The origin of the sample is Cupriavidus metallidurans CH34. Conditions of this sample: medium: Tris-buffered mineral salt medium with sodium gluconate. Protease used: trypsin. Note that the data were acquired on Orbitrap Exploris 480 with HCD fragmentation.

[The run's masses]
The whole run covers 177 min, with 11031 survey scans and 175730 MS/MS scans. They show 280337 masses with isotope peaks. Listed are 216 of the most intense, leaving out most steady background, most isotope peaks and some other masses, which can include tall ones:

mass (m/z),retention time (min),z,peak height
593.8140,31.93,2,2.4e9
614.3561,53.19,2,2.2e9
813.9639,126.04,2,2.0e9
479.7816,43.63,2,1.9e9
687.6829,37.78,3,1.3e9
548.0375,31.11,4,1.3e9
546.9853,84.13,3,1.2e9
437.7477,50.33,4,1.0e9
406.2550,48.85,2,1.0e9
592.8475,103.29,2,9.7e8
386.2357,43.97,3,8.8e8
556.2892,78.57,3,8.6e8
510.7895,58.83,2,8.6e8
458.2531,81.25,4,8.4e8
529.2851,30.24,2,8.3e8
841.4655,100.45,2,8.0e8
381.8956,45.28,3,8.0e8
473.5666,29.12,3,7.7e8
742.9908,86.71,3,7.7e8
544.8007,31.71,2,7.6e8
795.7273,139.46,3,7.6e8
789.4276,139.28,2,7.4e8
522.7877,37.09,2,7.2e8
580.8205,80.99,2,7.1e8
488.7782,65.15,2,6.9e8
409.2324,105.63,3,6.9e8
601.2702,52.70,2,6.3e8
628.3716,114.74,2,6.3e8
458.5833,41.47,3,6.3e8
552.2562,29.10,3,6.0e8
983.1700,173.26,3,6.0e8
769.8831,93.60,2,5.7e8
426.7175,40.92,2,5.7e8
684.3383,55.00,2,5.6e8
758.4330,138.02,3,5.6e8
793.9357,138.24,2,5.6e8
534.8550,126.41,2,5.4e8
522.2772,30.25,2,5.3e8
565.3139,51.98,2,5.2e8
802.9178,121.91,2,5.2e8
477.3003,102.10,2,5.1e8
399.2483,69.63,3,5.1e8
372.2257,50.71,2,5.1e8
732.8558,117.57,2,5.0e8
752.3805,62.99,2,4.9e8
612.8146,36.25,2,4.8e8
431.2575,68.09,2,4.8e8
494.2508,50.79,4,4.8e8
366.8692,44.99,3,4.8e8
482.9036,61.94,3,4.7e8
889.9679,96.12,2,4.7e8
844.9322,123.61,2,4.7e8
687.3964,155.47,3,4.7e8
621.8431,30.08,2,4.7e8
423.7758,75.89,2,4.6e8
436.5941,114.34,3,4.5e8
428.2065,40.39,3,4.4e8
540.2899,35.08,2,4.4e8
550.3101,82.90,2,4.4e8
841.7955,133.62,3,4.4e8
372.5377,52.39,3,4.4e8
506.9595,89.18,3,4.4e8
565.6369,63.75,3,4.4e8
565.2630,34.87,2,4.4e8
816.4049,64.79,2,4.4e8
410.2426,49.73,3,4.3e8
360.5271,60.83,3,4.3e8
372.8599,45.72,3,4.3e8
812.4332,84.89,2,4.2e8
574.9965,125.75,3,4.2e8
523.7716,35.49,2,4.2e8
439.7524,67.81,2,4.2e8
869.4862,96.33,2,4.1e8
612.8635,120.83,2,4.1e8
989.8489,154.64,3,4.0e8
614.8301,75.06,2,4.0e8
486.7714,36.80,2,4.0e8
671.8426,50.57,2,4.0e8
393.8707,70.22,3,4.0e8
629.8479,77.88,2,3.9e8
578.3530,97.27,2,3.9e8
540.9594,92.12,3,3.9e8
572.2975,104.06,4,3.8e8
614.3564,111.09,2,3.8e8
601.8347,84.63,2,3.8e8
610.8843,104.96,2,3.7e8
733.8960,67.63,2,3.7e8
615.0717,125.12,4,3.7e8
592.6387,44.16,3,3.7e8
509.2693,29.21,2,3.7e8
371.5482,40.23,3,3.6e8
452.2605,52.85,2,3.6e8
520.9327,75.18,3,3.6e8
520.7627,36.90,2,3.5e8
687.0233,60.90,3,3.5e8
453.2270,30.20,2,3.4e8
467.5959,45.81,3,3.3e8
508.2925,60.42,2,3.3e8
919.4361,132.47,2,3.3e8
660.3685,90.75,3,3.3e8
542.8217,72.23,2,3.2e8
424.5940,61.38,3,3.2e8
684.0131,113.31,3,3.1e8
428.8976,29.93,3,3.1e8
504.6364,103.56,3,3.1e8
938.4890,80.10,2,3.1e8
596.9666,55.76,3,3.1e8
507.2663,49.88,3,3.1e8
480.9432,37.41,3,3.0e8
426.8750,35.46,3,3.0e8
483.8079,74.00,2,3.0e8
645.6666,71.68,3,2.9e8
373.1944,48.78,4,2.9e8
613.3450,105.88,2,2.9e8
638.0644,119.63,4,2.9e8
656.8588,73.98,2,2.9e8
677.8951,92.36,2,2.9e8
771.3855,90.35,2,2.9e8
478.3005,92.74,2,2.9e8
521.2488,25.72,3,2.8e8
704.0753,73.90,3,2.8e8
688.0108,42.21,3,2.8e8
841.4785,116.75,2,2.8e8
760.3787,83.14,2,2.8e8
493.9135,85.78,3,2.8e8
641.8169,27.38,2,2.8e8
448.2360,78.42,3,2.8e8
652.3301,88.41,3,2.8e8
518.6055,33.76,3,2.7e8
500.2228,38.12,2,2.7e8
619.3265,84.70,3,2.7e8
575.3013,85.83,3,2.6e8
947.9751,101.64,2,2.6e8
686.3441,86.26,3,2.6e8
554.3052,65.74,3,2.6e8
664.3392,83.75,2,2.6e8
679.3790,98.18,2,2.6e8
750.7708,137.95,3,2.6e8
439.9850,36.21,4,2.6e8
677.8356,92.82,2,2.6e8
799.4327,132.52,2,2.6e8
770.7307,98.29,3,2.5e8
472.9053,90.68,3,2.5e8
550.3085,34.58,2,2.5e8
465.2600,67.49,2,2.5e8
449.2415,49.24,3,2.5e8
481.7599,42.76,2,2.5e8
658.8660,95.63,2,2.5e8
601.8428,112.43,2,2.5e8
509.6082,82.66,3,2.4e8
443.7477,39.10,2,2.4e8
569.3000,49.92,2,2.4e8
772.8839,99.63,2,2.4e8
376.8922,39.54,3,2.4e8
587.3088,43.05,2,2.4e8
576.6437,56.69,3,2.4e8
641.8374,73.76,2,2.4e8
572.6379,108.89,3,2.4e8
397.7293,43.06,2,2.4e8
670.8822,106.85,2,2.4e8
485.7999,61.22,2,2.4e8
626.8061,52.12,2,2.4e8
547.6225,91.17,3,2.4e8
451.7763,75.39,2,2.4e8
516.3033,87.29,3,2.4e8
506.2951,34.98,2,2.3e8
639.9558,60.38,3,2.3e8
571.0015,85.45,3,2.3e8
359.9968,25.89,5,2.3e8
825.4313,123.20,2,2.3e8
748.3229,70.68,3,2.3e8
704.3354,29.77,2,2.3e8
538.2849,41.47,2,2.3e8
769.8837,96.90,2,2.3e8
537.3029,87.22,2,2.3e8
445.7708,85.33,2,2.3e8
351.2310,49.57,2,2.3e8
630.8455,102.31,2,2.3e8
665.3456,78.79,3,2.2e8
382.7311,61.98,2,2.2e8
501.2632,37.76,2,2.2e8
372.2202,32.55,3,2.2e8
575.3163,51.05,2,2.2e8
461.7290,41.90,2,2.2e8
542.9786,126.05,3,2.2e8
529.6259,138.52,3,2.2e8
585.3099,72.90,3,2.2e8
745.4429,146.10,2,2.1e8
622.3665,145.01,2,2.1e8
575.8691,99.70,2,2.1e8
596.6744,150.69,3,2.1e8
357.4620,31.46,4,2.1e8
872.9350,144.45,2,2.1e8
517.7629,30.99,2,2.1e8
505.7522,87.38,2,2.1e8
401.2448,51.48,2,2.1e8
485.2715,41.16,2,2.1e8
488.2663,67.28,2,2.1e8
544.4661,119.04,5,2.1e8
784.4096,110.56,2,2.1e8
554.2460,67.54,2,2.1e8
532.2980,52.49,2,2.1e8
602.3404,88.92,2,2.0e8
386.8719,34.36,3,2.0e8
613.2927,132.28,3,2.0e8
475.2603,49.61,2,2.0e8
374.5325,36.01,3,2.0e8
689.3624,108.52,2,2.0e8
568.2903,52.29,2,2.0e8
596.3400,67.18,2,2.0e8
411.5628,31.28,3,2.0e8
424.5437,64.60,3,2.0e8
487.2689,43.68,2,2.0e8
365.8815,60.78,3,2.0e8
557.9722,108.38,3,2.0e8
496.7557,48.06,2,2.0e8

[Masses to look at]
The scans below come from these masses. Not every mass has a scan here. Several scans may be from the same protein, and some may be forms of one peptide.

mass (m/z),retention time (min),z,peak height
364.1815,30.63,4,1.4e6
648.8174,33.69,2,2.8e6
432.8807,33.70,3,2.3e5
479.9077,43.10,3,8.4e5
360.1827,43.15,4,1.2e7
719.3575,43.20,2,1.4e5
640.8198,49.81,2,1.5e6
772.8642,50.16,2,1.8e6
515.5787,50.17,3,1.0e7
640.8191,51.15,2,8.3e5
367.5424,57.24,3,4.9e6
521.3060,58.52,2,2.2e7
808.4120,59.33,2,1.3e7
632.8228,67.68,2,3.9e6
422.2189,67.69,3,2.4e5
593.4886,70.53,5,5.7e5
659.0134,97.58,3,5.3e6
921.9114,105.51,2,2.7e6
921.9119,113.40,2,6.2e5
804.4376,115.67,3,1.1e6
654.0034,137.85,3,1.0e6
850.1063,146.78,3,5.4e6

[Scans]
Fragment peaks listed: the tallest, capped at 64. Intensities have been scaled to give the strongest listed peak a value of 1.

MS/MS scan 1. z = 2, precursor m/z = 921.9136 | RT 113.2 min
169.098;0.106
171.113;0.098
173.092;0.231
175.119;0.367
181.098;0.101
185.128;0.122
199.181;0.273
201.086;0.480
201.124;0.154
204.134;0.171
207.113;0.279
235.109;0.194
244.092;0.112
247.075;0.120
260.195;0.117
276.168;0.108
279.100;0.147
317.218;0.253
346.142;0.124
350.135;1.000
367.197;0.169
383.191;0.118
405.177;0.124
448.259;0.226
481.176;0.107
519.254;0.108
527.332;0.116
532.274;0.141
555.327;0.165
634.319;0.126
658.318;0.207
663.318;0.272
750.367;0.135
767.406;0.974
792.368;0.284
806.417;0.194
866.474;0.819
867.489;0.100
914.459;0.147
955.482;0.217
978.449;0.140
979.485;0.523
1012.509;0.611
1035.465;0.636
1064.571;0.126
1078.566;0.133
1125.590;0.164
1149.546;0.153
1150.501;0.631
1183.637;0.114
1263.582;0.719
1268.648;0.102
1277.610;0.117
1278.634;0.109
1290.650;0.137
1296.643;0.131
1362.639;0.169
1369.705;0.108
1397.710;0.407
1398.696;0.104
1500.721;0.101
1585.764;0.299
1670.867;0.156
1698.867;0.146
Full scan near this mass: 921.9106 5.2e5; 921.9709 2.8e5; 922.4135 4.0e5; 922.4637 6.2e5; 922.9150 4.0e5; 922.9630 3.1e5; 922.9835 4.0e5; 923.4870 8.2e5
Peptide call: AYDMVLN(+0.98)GWEMGGGSVR [firm]
From: Aspartate--tRNA(Asp/Asn) ligase (aspS, Q1LRG2)
Peak annotations: y1 (175.119), y6 (532.274), y7 (663.318), y8 (792.368), y9 (978.449), y10 (1035.465), y11 (1150.501), y12 (1263.582), y13 (1362.639), b2 (235.109), b3 (350.135), b4 (481.176), a2 (207.113), int(DMV) (346.142)

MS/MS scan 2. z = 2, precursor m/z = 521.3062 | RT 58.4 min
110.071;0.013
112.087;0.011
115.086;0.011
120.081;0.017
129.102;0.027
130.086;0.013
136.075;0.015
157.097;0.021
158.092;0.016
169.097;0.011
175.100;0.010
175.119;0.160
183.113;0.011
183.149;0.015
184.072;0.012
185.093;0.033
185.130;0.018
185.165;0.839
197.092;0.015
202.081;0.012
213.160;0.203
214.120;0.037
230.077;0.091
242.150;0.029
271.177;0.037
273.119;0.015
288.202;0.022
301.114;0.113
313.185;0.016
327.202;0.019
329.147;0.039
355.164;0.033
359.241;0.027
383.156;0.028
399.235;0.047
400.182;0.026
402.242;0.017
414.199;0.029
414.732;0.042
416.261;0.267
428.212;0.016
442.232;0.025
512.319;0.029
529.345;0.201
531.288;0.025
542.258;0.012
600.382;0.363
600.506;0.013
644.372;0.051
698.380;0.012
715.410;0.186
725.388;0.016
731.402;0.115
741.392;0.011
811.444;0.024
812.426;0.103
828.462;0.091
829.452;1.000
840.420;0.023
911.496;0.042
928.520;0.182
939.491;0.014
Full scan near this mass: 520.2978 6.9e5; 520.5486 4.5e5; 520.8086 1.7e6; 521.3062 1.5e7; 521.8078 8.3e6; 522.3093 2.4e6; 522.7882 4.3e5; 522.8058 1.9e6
Peptide call: IVNDAIGALR [firm]
From: Aspartate--tRNA(Asp/Asn) ligase (aspS, Q1LRG2)
Peak annotations: y1 (175.119), y2 (288.202), y3 (359.241), y4 (416.261), y5 (529.345), y6 (600.382), y7 (715.410), y8 (829.452), y9 (928.520), b2 (213.160), b3 (327.202), b4 (442.232), y1-NH3 (158.092), y2-NH3 (271.177), y4-NH3 (399.235), y5-NH3 (512.319), y7-NH3 (698.380), y8-H2O (811.444), y8-NH3 (812.426), y9-NH3 (911.496), a2 (185.165), int(ND-CO) (202.081), int(VN) (214.120), int(ND) (230.077), int(AIG) (242.150), int(NDA) (301.114), int(AIGA) (313.185), int(VND) (329.147), int(VNDA) (400.182), int(NDAI) (414.199), immonium R-NH3 (112.087)

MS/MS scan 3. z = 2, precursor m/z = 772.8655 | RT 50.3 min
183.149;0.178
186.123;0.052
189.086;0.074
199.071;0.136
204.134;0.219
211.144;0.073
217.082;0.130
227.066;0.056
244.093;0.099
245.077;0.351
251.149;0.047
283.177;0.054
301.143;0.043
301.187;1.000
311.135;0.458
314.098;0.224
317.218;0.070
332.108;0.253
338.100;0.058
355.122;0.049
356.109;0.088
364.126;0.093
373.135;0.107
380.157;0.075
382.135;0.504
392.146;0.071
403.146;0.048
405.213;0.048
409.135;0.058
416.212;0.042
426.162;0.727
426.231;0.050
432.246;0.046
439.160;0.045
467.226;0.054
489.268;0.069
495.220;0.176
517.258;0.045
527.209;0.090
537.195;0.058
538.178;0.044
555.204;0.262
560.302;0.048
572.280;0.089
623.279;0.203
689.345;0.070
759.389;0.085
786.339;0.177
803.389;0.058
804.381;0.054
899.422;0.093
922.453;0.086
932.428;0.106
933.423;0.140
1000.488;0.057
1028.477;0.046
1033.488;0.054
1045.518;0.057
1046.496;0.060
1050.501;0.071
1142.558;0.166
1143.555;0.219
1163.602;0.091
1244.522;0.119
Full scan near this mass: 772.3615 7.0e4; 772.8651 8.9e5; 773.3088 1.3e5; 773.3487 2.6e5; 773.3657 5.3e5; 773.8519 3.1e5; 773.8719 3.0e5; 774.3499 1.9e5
Peptide call: DEHLQYLETDPGK [firm]
From: Aspartate--tRNA(Asp/Asn) ligase (aspS, Q1LRG2)
Peak annotations: y2 (204.134), y3 (301.187), y4 (416.212), y5 (517.258), y7 (759.389), y8 (922.453), y9 (1050.501), y10 (1163.602), b2 (245.077), b3 (382.135), b4 (495.220), b5 (623.279), b6 (786.339), b7 (899.422), b8 (1028.477), y2-H2O (186.123), y3-H2O (283.177), y9-NH3 (1033.488), b2-H2O (227.066), b3-H2O (364.126), a2 (217.082), a4 (467.226), int(HL) (251.149), int(LQY) (405.213)

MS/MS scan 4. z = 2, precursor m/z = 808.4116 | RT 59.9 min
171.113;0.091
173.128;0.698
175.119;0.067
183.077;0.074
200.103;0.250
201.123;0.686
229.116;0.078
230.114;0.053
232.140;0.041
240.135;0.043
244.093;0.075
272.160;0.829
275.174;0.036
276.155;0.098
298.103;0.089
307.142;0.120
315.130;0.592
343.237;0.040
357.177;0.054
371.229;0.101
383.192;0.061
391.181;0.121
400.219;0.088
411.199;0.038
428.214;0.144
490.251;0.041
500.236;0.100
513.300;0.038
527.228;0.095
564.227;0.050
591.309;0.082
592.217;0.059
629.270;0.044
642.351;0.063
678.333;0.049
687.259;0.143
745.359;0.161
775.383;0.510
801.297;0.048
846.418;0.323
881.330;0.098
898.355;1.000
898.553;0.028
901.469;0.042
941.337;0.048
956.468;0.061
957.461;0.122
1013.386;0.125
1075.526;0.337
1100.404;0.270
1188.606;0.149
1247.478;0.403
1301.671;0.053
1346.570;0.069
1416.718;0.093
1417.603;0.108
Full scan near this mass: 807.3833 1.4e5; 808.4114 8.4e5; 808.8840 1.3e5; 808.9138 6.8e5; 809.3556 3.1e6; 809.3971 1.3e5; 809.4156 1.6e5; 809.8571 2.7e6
Peptide call: AQDLLTQAPSTVDEK [firm]
From: Aspartate--tRNA(Asp/Asn) ligase (aspS, Q1LRG2)
Peak annotations: y2 (276.155), y3 (391.181), y4 (490.251), y6 (678.333), y7 (775.383), y8 (846.418), y10 (1075.526), y11 (1188.606), y13 (1416.718), b2 (200.103), b3 (315.130), b4 (428.214), b6 (642.351), y9-H2O (956.468), y9-NH3 (957.461), b2-NH3 (183.077), b3-NH3 (298.103), a4 (400.219), int(QDL) (357.177), int(PSTVD) (500.236)
Probably co-isolated: TVAVFSDPNC(+57.02)GYC(+57.02)K, 2+, precursor 809.35. Ions: b2 (201.123), b3 (272.160), y2 (307.142), b4 (371.229), y4 (527.228), y5 (687.259), y6 (801.297), y7 (898.355), y8 (1013.386), y10 (1247.478)

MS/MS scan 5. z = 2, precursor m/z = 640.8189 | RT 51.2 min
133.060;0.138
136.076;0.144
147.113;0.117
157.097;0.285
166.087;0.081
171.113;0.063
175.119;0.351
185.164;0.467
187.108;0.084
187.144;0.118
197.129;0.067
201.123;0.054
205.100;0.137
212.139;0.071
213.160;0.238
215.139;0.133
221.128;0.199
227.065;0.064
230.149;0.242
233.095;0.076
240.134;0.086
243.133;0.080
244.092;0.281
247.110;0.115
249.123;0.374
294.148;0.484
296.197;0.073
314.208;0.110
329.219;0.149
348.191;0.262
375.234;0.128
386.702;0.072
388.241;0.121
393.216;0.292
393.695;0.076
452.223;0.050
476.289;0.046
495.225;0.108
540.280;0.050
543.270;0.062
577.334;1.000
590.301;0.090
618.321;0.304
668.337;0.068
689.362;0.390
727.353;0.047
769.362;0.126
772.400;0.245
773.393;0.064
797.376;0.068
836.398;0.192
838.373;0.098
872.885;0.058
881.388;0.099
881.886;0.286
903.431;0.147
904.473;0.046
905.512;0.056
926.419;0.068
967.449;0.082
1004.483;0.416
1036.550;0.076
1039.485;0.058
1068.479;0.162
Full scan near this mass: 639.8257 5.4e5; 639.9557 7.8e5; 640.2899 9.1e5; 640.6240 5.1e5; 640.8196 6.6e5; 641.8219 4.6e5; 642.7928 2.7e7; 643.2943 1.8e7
Peptide call: IVTMM(+15.99)AGADSIR [firm]
From: Aspartate--tRNA(Asp/Asn) ligase (aspS, Q1LRG2)
Peak annotations: y1 (175.119), y3 (375.234), y6 (618.321), y7 (689.362), y8 (836.398), y9 (967.449), y10 (1068.479), b2 (213.160), b3 (314.208), y8-CH4SO (772.400), y9-CH4SO (903.431), y10-CH4SO (1004.483), b3-H2O (296.197), a2 (185.164), int(GAD) (244.092)

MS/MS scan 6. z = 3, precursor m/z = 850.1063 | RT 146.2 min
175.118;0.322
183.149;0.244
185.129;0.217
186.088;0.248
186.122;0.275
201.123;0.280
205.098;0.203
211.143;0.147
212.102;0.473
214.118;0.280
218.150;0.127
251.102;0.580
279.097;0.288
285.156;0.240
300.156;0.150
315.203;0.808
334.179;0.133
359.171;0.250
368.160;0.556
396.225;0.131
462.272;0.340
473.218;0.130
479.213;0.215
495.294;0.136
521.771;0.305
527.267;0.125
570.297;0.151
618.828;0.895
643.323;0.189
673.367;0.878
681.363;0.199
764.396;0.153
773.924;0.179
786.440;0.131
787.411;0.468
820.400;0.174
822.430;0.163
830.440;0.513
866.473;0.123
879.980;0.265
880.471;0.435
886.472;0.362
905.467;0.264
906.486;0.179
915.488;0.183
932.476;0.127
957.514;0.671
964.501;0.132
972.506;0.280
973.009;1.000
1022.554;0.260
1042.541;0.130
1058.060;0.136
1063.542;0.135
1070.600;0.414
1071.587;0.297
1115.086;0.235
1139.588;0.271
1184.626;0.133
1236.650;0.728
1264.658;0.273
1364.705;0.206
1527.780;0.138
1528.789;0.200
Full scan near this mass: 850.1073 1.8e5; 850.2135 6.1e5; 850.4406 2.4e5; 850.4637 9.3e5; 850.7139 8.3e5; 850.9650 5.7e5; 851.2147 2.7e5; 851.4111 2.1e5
Peptide call: FGYLLDALQYGAPPHGGLAFGLDR [good]
From: Aspartate--tRNA(Asp/Asn) ligase (aspS, Q1LRG2)
Peak annotations: y1 (175.118), y7(2+) (396.225), y9 (905.467), y10 (1042.541), y10(2+) (521.771), y11 (1139.588), y11(2+) (570.297), y12 (1236.650), y12(2+) (618.828), y14 (1364.705), y15 (1527.780), y15(2+) (764.396), b2 (205.098), b3 (368.160), b15(2+) (822.430), y8-H2O (830.440), int(LDA) (300.156), int(GYL) (334.179), y15 iso1 (1528.789)

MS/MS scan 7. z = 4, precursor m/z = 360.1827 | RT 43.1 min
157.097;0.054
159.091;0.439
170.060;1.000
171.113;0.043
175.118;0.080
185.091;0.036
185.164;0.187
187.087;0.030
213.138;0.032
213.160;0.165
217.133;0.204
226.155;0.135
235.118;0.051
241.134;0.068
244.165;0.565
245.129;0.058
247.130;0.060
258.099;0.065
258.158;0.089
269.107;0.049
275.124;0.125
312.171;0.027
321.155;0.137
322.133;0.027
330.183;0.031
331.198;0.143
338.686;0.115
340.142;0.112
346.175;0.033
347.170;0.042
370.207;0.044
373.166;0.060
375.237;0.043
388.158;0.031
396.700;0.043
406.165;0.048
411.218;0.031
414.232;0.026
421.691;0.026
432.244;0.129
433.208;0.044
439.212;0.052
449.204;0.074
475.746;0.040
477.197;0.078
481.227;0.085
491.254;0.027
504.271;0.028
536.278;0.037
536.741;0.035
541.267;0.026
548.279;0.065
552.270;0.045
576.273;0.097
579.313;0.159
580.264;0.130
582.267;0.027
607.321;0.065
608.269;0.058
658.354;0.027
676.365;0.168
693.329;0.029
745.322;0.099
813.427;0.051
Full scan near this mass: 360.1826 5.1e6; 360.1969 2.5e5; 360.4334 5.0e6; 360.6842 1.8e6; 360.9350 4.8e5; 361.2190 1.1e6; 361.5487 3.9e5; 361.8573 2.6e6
Peptide call: WVAMHHPFTSPK [firm]
From: Aspartate--tRNA(Asp/Asn) ligase (aspS, Q1LRG2)
Peak annotations: y2 (244.165), y3 (331.198), y4 (432.244), y5 (579.313), y6 (676.365), y6(2+) (338.686), y7 (813.427), y8(2+) (475.746), y9(2+) (541.267), y2-H2O (226.155), y3-H2O(2+) (157.097), y4-H2O (414.232), y6-H2O (658.354), a2 (258.158), int(AMH) (340.142), int(PFT) (346.175), int(MHH) (406.165), int(PFTS) (433.208), int(VAMH) (439.212), immonium W (159.091)

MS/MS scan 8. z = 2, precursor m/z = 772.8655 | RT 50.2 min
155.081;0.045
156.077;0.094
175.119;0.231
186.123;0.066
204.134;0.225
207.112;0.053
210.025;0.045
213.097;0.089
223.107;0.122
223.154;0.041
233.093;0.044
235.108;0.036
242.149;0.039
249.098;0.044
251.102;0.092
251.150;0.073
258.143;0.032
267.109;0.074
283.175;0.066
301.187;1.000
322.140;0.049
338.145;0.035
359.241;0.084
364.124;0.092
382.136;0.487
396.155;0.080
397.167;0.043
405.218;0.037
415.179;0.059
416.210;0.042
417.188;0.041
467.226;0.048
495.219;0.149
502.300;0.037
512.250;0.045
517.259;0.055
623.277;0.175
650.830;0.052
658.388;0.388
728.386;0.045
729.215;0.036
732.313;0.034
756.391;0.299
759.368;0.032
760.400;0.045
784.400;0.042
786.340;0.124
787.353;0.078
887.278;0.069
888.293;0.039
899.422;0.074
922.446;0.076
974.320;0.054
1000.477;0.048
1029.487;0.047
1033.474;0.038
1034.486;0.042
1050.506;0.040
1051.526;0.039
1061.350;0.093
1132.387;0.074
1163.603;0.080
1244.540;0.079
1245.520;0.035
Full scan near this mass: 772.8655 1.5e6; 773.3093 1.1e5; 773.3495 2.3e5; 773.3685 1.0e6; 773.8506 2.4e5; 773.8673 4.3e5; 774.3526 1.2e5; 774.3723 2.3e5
The same precursor as scan 3 and at about the same time. Recurring here: that scan's b7, y2, y3, y4, y5, y8, y9 and y10.
Peptide call: DEHLQYLETDPGK [firm]
From: Aspartate--tRNA(Asp/Asn) ligase (aspS, Q1LRG2)
Peak annotations: y2 (204.134), y3 (301.187), y4 (416.210), y5 (517.259), y8 (922.446), y9 (1050.506), y10 (1163.603), y11(2+) (650.830), b3 (382.136), b4 (495.219), b5 (623.277), b6 (786.340), b7 (899.422), b10 (1244.540), y2-H2O (186.123), y3-H2O (283.175), y9-NH3 (1033.474), b3-H2O (364.124), a4 (467.226), int(PG) (155.081), int(HL-CO) (223.154), int(LQ) (242.149), int(EH-H2O) (249.098), int(HL) (251.150), int(EH) (267.109), y9-NH3 iso1 (1034.486)

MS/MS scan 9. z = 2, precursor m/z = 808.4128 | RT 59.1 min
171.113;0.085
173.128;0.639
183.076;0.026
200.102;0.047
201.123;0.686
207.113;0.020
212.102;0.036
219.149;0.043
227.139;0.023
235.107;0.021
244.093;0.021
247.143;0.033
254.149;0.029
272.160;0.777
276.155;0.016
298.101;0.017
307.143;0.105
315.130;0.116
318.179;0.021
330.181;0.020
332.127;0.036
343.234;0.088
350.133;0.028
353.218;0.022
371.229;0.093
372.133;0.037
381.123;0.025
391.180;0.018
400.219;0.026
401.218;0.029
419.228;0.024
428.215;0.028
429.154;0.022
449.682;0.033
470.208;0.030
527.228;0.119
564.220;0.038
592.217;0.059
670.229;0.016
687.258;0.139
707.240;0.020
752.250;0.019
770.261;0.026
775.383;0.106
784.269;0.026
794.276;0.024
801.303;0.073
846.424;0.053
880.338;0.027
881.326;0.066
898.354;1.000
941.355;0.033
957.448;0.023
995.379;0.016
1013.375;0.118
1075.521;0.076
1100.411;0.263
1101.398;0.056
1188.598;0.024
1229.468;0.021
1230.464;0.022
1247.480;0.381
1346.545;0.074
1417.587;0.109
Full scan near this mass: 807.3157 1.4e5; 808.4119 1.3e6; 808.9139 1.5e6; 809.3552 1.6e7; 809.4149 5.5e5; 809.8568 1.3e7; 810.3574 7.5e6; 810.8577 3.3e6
The same precursor as scan 4. The peaks in common include scan 4's b3, b4, y2, y3, y7, y8, y10 and y11.
Peptide call: AQDLLTQAPSTVDEK [good]
From: Aspartate--tRNA(Asp/Asn) ligase (aspS, Q1LRG2)
Peak annotations: y2 (276.155), y3 (391.180), y7 (775.383), y8 (846.424), y10 (1075.521), y11 (1188.598), b2 (200.102), b3 (315.130), b4 (428.215), y9-NH3 (957.448), b2-NH3 (183.076), b3-NH3 (298.101), a4 (400.219)
Probably co-isolated: TVAVFSDPNC(+57.02)GYC(+57.02)K, 2+, precursor 809.36. Ions: b2 (201.123), b3 (272.160), y2 (307.143), b4 (371.229), y3 (470.208), y4 (527.228), y5 (687.258), y6 (801.303), y7 (898.354), y8 (1013.375), y9 (1100.411), y10 (1247.480), y11 (1346.545), y12 (1417.587)

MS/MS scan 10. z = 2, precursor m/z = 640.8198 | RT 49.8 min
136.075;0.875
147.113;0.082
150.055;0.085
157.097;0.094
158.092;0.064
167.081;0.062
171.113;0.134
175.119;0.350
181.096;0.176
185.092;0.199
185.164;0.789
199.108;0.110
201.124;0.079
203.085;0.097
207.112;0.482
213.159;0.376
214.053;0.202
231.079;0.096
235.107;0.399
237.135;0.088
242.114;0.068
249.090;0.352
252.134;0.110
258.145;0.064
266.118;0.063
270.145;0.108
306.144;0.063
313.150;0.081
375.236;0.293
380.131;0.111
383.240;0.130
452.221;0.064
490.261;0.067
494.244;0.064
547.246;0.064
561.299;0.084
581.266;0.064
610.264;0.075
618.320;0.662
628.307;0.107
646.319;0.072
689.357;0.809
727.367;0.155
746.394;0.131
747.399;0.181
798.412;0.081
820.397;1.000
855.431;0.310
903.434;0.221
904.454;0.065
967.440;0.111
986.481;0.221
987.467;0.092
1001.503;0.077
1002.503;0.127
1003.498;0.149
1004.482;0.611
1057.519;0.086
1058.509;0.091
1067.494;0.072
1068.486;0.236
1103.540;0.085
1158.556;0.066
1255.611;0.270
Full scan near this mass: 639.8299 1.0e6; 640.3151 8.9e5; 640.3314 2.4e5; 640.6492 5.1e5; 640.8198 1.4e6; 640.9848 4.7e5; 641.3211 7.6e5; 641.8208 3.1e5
Same precursor as scan 5. A modification may sit on another residue here, which would move the fragments between the two sites. The peaks in common include that scan's b2, y1, y3, y6, y7, y9 and y10.
Peptide call: IVTM(+15.99)MAGADSIR [firm]
From: Aspartate--tRNA(Asp/Asn) ligase (aspS, Q1LRG2)
Peak annotations: y1 (175.119), y3 (375.236), y4 (490.261), y5 (561.299), y6 (618.320), y7 (689.357), y8 (820.397), y9 (967.440), y10 (1068.486), b2 (213.159), y1-NH3 (158.092), y9-CH4SO (903.434), y10-CH4SO (1004.482), a2 (185.164), int(TM(+15.99)M) (380.131)

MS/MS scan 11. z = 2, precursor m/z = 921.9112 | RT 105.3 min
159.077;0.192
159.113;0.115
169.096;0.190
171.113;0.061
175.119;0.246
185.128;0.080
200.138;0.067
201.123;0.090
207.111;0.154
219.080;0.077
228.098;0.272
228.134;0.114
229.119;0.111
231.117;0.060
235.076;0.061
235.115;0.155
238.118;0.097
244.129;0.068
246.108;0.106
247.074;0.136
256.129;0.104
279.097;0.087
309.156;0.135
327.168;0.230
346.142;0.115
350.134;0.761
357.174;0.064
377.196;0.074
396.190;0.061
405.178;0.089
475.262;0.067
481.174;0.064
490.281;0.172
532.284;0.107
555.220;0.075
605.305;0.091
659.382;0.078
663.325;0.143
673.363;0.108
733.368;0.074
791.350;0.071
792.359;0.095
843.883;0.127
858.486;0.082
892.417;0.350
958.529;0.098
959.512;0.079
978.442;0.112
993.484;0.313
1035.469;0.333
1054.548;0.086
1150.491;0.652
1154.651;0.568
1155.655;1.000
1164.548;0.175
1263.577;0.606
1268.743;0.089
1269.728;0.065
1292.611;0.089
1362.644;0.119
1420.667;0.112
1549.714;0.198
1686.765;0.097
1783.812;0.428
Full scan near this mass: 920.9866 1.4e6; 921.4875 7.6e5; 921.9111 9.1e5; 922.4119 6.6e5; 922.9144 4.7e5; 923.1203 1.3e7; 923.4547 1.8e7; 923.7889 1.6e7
The same precursor as scan 1, but 8 min earlier. Recurring here: scan 1's y6, y7, y8, y9, y10, y11, y12 and y13.
Peptide call: AYDMVLN(+0.98)GWEMGGGSVR [firm]
From: Aspartate--tRNA(Asp/Asn) ligase (aspS, Q1LRG2)
Peak annotations: y1 (175.119), y5 (475.262), y6 (532.284), y7 (663.325), y8 (792.359), y9 (978.442), y10 (1035.469), y11 (1150.491), y12 (1263.577), y13 (1362.644), b3 (350.134), b4 (481.174), a2 (207.111), int(GSV) (244.129), int(DMV) (346.142)

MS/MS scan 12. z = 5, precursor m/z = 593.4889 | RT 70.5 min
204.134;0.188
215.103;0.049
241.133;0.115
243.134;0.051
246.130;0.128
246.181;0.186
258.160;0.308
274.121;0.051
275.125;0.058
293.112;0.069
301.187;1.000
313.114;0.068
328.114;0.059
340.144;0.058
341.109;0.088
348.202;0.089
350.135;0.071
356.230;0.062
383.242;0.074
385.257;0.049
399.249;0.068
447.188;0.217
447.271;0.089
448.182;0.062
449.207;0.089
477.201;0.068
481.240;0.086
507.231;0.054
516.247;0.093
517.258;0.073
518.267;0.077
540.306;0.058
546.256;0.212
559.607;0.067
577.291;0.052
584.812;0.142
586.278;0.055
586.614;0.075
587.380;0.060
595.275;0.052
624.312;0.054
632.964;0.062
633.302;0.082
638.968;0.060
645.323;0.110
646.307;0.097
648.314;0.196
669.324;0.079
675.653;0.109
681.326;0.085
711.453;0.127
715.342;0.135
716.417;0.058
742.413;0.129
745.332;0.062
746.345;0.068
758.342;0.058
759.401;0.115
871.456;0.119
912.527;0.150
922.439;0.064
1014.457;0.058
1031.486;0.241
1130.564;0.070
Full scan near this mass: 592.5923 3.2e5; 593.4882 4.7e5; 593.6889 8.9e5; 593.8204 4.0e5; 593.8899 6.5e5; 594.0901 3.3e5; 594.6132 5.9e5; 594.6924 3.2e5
Compared with scan 3, the neutral mass is about 1418.69 Da heavier. The peaks in common include scan 3's y2, y3, y5, y7 and y8.
Peptide call: WVAMHHPFTSPKDEHLQYLETDPGK [good]
From: Aspartate--tRNA(Asp/Asn) ligase (aspS, Q1LRG2)
Peak annotations: y2 (204.134), y3 (301.187), y5 (517.258), y6 (646.307), y7 (759.401), y8 (922.439), y12(2+) (715.342), b17(3+) (681.326), a2 (258.160), int(AMH) (340.144), int(AMHH) (477.201)

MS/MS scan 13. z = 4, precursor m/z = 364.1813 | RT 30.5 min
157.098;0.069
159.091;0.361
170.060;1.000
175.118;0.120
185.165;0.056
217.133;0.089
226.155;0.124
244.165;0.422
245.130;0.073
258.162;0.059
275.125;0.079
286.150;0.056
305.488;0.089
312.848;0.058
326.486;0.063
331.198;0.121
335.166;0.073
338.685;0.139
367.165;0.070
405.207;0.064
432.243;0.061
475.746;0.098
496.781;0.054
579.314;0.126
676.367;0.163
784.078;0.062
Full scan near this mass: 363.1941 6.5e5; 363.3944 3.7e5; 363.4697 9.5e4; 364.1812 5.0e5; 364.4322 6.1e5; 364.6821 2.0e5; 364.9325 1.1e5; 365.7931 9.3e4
Against scan 7, the neutral mass is about 15.99 Da heavier. Recurring here: scan 7's y2, y3, y4, y5, y6, y6(2+) and y8(2+).
Peptide call: WVAM(+15.99)HHPFTSPK [firm]
From: Aspartate--tRNA(Asp/Asn) ligase (aspS, Q1LRG2)
Peak annotations: y2 (244.165), y3 (331.198), y4 (432.243), y5 (579.314), y6 (676.367), y6(2+) (338.685), y8(2+) (475.746), y2-H2O (226.155), y3-H2O(2+) (157.098), a2 (258.162), int(PF-CO) (217.133), int(PF) (245.130), int(HH) (275.125), immonium W (159.091)

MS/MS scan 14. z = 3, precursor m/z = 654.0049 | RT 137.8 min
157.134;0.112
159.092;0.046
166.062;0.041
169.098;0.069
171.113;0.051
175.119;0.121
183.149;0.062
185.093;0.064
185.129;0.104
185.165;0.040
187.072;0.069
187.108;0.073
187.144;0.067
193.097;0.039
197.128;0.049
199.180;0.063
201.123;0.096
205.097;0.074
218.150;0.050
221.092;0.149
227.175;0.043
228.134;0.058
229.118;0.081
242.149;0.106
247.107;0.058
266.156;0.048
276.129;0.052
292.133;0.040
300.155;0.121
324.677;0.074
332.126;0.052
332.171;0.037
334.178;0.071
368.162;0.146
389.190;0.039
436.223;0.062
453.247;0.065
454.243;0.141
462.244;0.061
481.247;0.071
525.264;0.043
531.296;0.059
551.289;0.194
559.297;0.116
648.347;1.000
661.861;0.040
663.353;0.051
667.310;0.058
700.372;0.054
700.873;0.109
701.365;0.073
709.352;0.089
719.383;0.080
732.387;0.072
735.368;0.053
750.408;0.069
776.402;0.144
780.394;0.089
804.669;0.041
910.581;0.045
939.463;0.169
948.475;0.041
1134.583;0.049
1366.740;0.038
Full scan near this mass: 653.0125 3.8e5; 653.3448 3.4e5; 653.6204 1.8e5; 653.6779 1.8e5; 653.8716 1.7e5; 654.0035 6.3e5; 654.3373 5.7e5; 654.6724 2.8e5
Against scan 6, the neutral mass is about 588.30 Da lighter. Recurring here: that scan's b2 and b3. Moved by the same mass, divided by the ion's charge: scan 6's y10 to 454.243 (y5 here), y11 to 551.289 (y6 here), y12 to 648.347 (y7 here), y12(2+) to 324.677 (y7(2+) here), y14 to 776.402 (y9 here).
Peptide call: FGYLLDALQYGAPPHGGLA [firm]
From: Aspartate--tRNA(Asp/Asn) ligase (aspS, Q1LRG2)
Peak annotations: y5 (454.243), y6 (551.289), y7 (648.347), y7(2+) (324.677), y8 (719.383), y9 (776.402), y10 (939.463), b2 (205.097), b3 (368.162), b4 (481.247), b6 (709.352), b7 (780.394), y2-H2O (185.129), y3-H2O (242.149), a4 (453.247), int(AP) (169.098), int(GL) (171.113), int(DA) (187.072), int(GY-CO) (193.097), int(LL-CO) (199.180), int(LD-CO) (201.123), int(GY) (221.092), int(LL) (227.175), int(GGL) (228.134), int(LD) (229.118), int(LDA) (300.155), int(PPH) (332.171), int(GYL) (334.178), int(PPHG) (389.190), int(PHGGL) (462.244), int(PPHGGL) (559.297)

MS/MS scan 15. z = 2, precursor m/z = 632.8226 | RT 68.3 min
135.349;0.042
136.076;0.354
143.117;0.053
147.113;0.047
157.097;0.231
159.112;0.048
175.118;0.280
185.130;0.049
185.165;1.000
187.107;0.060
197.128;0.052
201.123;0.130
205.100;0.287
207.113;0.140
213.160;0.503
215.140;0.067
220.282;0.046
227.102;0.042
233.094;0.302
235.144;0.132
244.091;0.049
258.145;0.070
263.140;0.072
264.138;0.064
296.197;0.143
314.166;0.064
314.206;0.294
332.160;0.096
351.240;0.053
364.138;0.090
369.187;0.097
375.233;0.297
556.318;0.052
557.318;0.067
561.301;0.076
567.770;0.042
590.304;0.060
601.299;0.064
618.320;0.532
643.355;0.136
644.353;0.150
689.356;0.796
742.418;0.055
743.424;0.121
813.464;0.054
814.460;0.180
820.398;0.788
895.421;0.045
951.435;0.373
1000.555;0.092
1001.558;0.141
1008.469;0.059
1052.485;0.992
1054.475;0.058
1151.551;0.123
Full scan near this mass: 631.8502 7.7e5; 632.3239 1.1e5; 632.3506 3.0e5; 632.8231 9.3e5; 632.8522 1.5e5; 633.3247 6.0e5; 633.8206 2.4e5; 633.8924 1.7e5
Against scan 5, the neutral mass is about 15.99 Da lighter. Recurring here: that scan's b2, b3, y1, y3, y6 and y7. Moved by the same mass: scan 5's y8 to 820.398, y9 to 951.435, y10 to 1052.485.
Peptide call: IVTMMAGADSIR [firm]
From: Aspartate--tRNA(Asp/Asn) ligase (aspS, Q1LRG2)
Peak annotations: y1 (175.118), y3 (375.233), y5 (561.301), y6 (618.320), y7 (689.356), y8 (820.398), y9 (951.435), y10 (1052.485), y11 (1151.551), b2 (213.160), b3 (314.206), y6-NH3 (601.299), y11-NH3(2+) (567.770), b3-H2O (296.197), a2 (185.165), int(VT) (201.123), int(TM-CO) (205.100), int(TM) (233.094), int(GAD) (244.091), int(VTM) (332.160), int(TMM) (364.138)

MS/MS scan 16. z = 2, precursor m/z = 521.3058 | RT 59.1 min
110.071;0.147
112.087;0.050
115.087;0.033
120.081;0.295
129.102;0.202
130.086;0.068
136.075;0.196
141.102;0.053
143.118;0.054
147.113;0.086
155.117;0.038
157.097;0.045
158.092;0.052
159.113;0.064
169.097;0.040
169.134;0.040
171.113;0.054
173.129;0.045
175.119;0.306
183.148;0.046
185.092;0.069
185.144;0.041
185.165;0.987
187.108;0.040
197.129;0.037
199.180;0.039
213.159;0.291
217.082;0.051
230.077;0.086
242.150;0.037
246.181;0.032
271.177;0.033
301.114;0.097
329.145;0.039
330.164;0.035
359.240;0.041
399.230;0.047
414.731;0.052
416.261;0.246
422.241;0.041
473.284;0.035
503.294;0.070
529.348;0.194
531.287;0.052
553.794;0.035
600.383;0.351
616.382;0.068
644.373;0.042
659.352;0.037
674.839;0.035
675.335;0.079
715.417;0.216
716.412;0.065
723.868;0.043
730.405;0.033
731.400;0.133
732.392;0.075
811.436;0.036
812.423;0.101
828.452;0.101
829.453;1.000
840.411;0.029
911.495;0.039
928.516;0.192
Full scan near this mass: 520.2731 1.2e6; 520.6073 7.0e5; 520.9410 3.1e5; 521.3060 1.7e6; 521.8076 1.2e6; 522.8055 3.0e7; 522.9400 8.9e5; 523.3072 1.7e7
Same precursor as scan 2. The peaks in common include that scan's b2, y1, y3, y4, y5, y6, y8 and y9.
Peptide call: IVNDAIGALR [firm]
From: Aspartate--tRNA(Asp/Asn) ligase (aspS, Q1LRG2)
Peak annotations: y1 (175.119), y3 (359.240), y4 (416.261), y5 (529.348), y6 (600.383), y8 (829.453), y9 (928.516), b2 (213.159), y1-NH3 (158.092), y2-NH3 (271.177), y8-H2O (811.436), y8-NH3 (812.423), y9-NH3 (911.495), a2 (185.165), int(IG-CO) (143.118), int(IG) (171.113), int(ND) (230.077), int(AIG) (242.150), int(NDA) (301.114), int(VND) (329.145), immonium R-NH3 (112.087)

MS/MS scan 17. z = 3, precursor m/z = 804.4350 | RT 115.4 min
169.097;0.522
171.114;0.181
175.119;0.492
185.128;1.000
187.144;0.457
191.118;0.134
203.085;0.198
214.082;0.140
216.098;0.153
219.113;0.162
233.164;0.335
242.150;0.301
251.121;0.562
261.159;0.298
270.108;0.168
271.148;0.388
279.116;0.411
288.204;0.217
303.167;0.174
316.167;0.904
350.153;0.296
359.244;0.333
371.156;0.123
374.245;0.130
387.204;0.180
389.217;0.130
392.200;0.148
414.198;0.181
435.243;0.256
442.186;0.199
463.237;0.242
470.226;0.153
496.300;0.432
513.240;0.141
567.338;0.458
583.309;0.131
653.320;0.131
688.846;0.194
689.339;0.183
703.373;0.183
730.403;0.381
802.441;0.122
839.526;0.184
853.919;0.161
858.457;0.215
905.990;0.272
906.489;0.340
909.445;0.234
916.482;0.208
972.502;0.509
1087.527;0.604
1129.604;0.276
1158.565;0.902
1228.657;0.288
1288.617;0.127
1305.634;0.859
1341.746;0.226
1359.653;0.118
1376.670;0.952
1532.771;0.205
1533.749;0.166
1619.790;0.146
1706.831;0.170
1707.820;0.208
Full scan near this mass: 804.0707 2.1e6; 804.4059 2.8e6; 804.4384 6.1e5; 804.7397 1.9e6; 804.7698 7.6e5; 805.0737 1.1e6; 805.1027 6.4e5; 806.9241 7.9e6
Peptide call: unidentified

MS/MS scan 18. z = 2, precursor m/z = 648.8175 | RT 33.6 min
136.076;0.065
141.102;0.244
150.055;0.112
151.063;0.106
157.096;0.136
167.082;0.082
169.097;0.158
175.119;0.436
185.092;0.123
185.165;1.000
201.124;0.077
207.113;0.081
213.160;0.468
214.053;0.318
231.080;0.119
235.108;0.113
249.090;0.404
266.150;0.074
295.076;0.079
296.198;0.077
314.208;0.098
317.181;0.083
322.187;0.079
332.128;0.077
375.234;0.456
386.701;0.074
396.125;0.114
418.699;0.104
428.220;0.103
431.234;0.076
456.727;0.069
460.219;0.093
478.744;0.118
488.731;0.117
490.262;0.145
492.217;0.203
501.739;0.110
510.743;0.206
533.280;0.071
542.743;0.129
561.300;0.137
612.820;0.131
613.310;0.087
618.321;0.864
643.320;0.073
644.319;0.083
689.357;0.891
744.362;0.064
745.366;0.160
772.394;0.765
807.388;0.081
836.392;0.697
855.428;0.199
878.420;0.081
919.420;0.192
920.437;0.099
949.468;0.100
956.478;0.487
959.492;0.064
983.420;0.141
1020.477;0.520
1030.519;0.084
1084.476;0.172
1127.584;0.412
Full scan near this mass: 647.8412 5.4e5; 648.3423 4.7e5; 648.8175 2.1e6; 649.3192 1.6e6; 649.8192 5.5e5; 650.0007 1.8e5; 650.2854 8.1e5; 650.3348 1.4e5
Relative to scan 10, this peptide measures about 16.00 Da heavier. Recurring here: scan 10's b2, y1, y3, y4, y5, y6 and y7. Moved by the same mass: scan 10's y8 to 836.392, y9 to 983.420, y10 to 1084.476.
Peptide call: IVTM(+15.99)M(+15.99)AGADSIR [firm]
From: Aspartate--tRNA(Asp/Asn) ligase (aspS, Q1LRG2)
Peak annotations: y1 (175.119), y3 (375.234), y4 (490.262), y5 (561.300), y6 (618.321), y7 (689.357), y8 (836.392), y8(2+) (418.699), y9 (983.420), y9(2+) (492.217), y10 (1084.476), y10(2+) (542.743), b2 (213.160), b3 (314.208), y8-CH4SO (772.394), y8-CH4SO(2+) (386.701), y9-CH4SO(2+) (460.219), y10-CH4SO (1020.477), y10-CH4SO(2+) (510.743), b3-H2O (296.198), a2 (185.165), int(VT) (201.124), int(TM(+15.99)-H2O) (231.080), int(TM(+15.99)) (249.090), int(M(+15.99)M(+15.99)) (295.076), int(TM(+15.99)M(+15.99)) (396.125)

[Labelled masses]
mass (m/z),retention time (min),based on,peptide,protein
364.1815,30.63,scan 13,WVAM(+15.99)HHPFTSPK,aspS
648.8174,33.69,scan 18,IVTM(+15.99)M(+15.99)AGADSIR,aspS
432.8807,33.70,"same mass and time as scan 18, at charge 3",IVTM(+15.99)M(+15.99)AGADSIR,aspS
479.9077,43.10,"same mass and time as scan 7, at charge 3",WVAMHHPFTSPK,aspS
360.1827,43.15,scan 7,WVAMHHPFTSPK,aspS
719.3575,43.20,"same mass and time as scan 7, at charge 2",WVAMHHPFTSPK,aspS
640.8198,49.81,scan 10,IVTM(+15.99)MAGADSIR,aspS
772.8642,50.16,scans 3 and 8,DEHLQYLETDPGK,aspS
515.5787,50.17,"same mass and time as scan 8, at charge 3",DEHLQYLETDPGK,aspS
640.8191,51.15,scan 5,IVTMM(+15.99)AGADSIR,aspS
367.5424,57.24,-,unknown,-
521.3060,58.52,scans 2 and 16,IVNDAIGALR,aspS
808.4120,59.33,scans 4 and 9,AQDLLTQAPSTVDEK,aspS
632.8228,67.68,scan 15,IVTMMAGADSIR,aspS
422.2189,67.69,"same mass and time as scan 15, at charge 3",IVTMMAGADSIR,aspS
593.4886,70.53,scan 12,WVAMHHPFTSPKDEHLQYLETDPGK,aspS
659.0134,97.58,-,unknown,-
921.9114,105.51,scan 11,AYDMVLN(+0.98)GWEMGGGSVR,aspS
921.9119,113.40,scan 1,AYDMVLN(+0.98)GWEMGGGSVR,aspS
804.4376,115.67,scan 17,unknown,-
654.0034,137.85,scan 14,FGYLLDALQYGAPPHGGLA,aspS
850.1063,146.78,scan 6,FGYLLDALQYGAPPHGGLAFGLDR,aspS

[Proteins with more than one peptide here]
- Scans 1, 2, 3, 4, 5, 6, 7, 8, 9, 10, 11, 12, 13, 14, 15, 16 and 18: 9 peptides of Aspartate--tRNA(Asp/Asn) ligase (aspS, Q1LRG2). These scans cover residues 406-415, 454-478, 483-499, 524-559 and 570-584 of its 602 residues.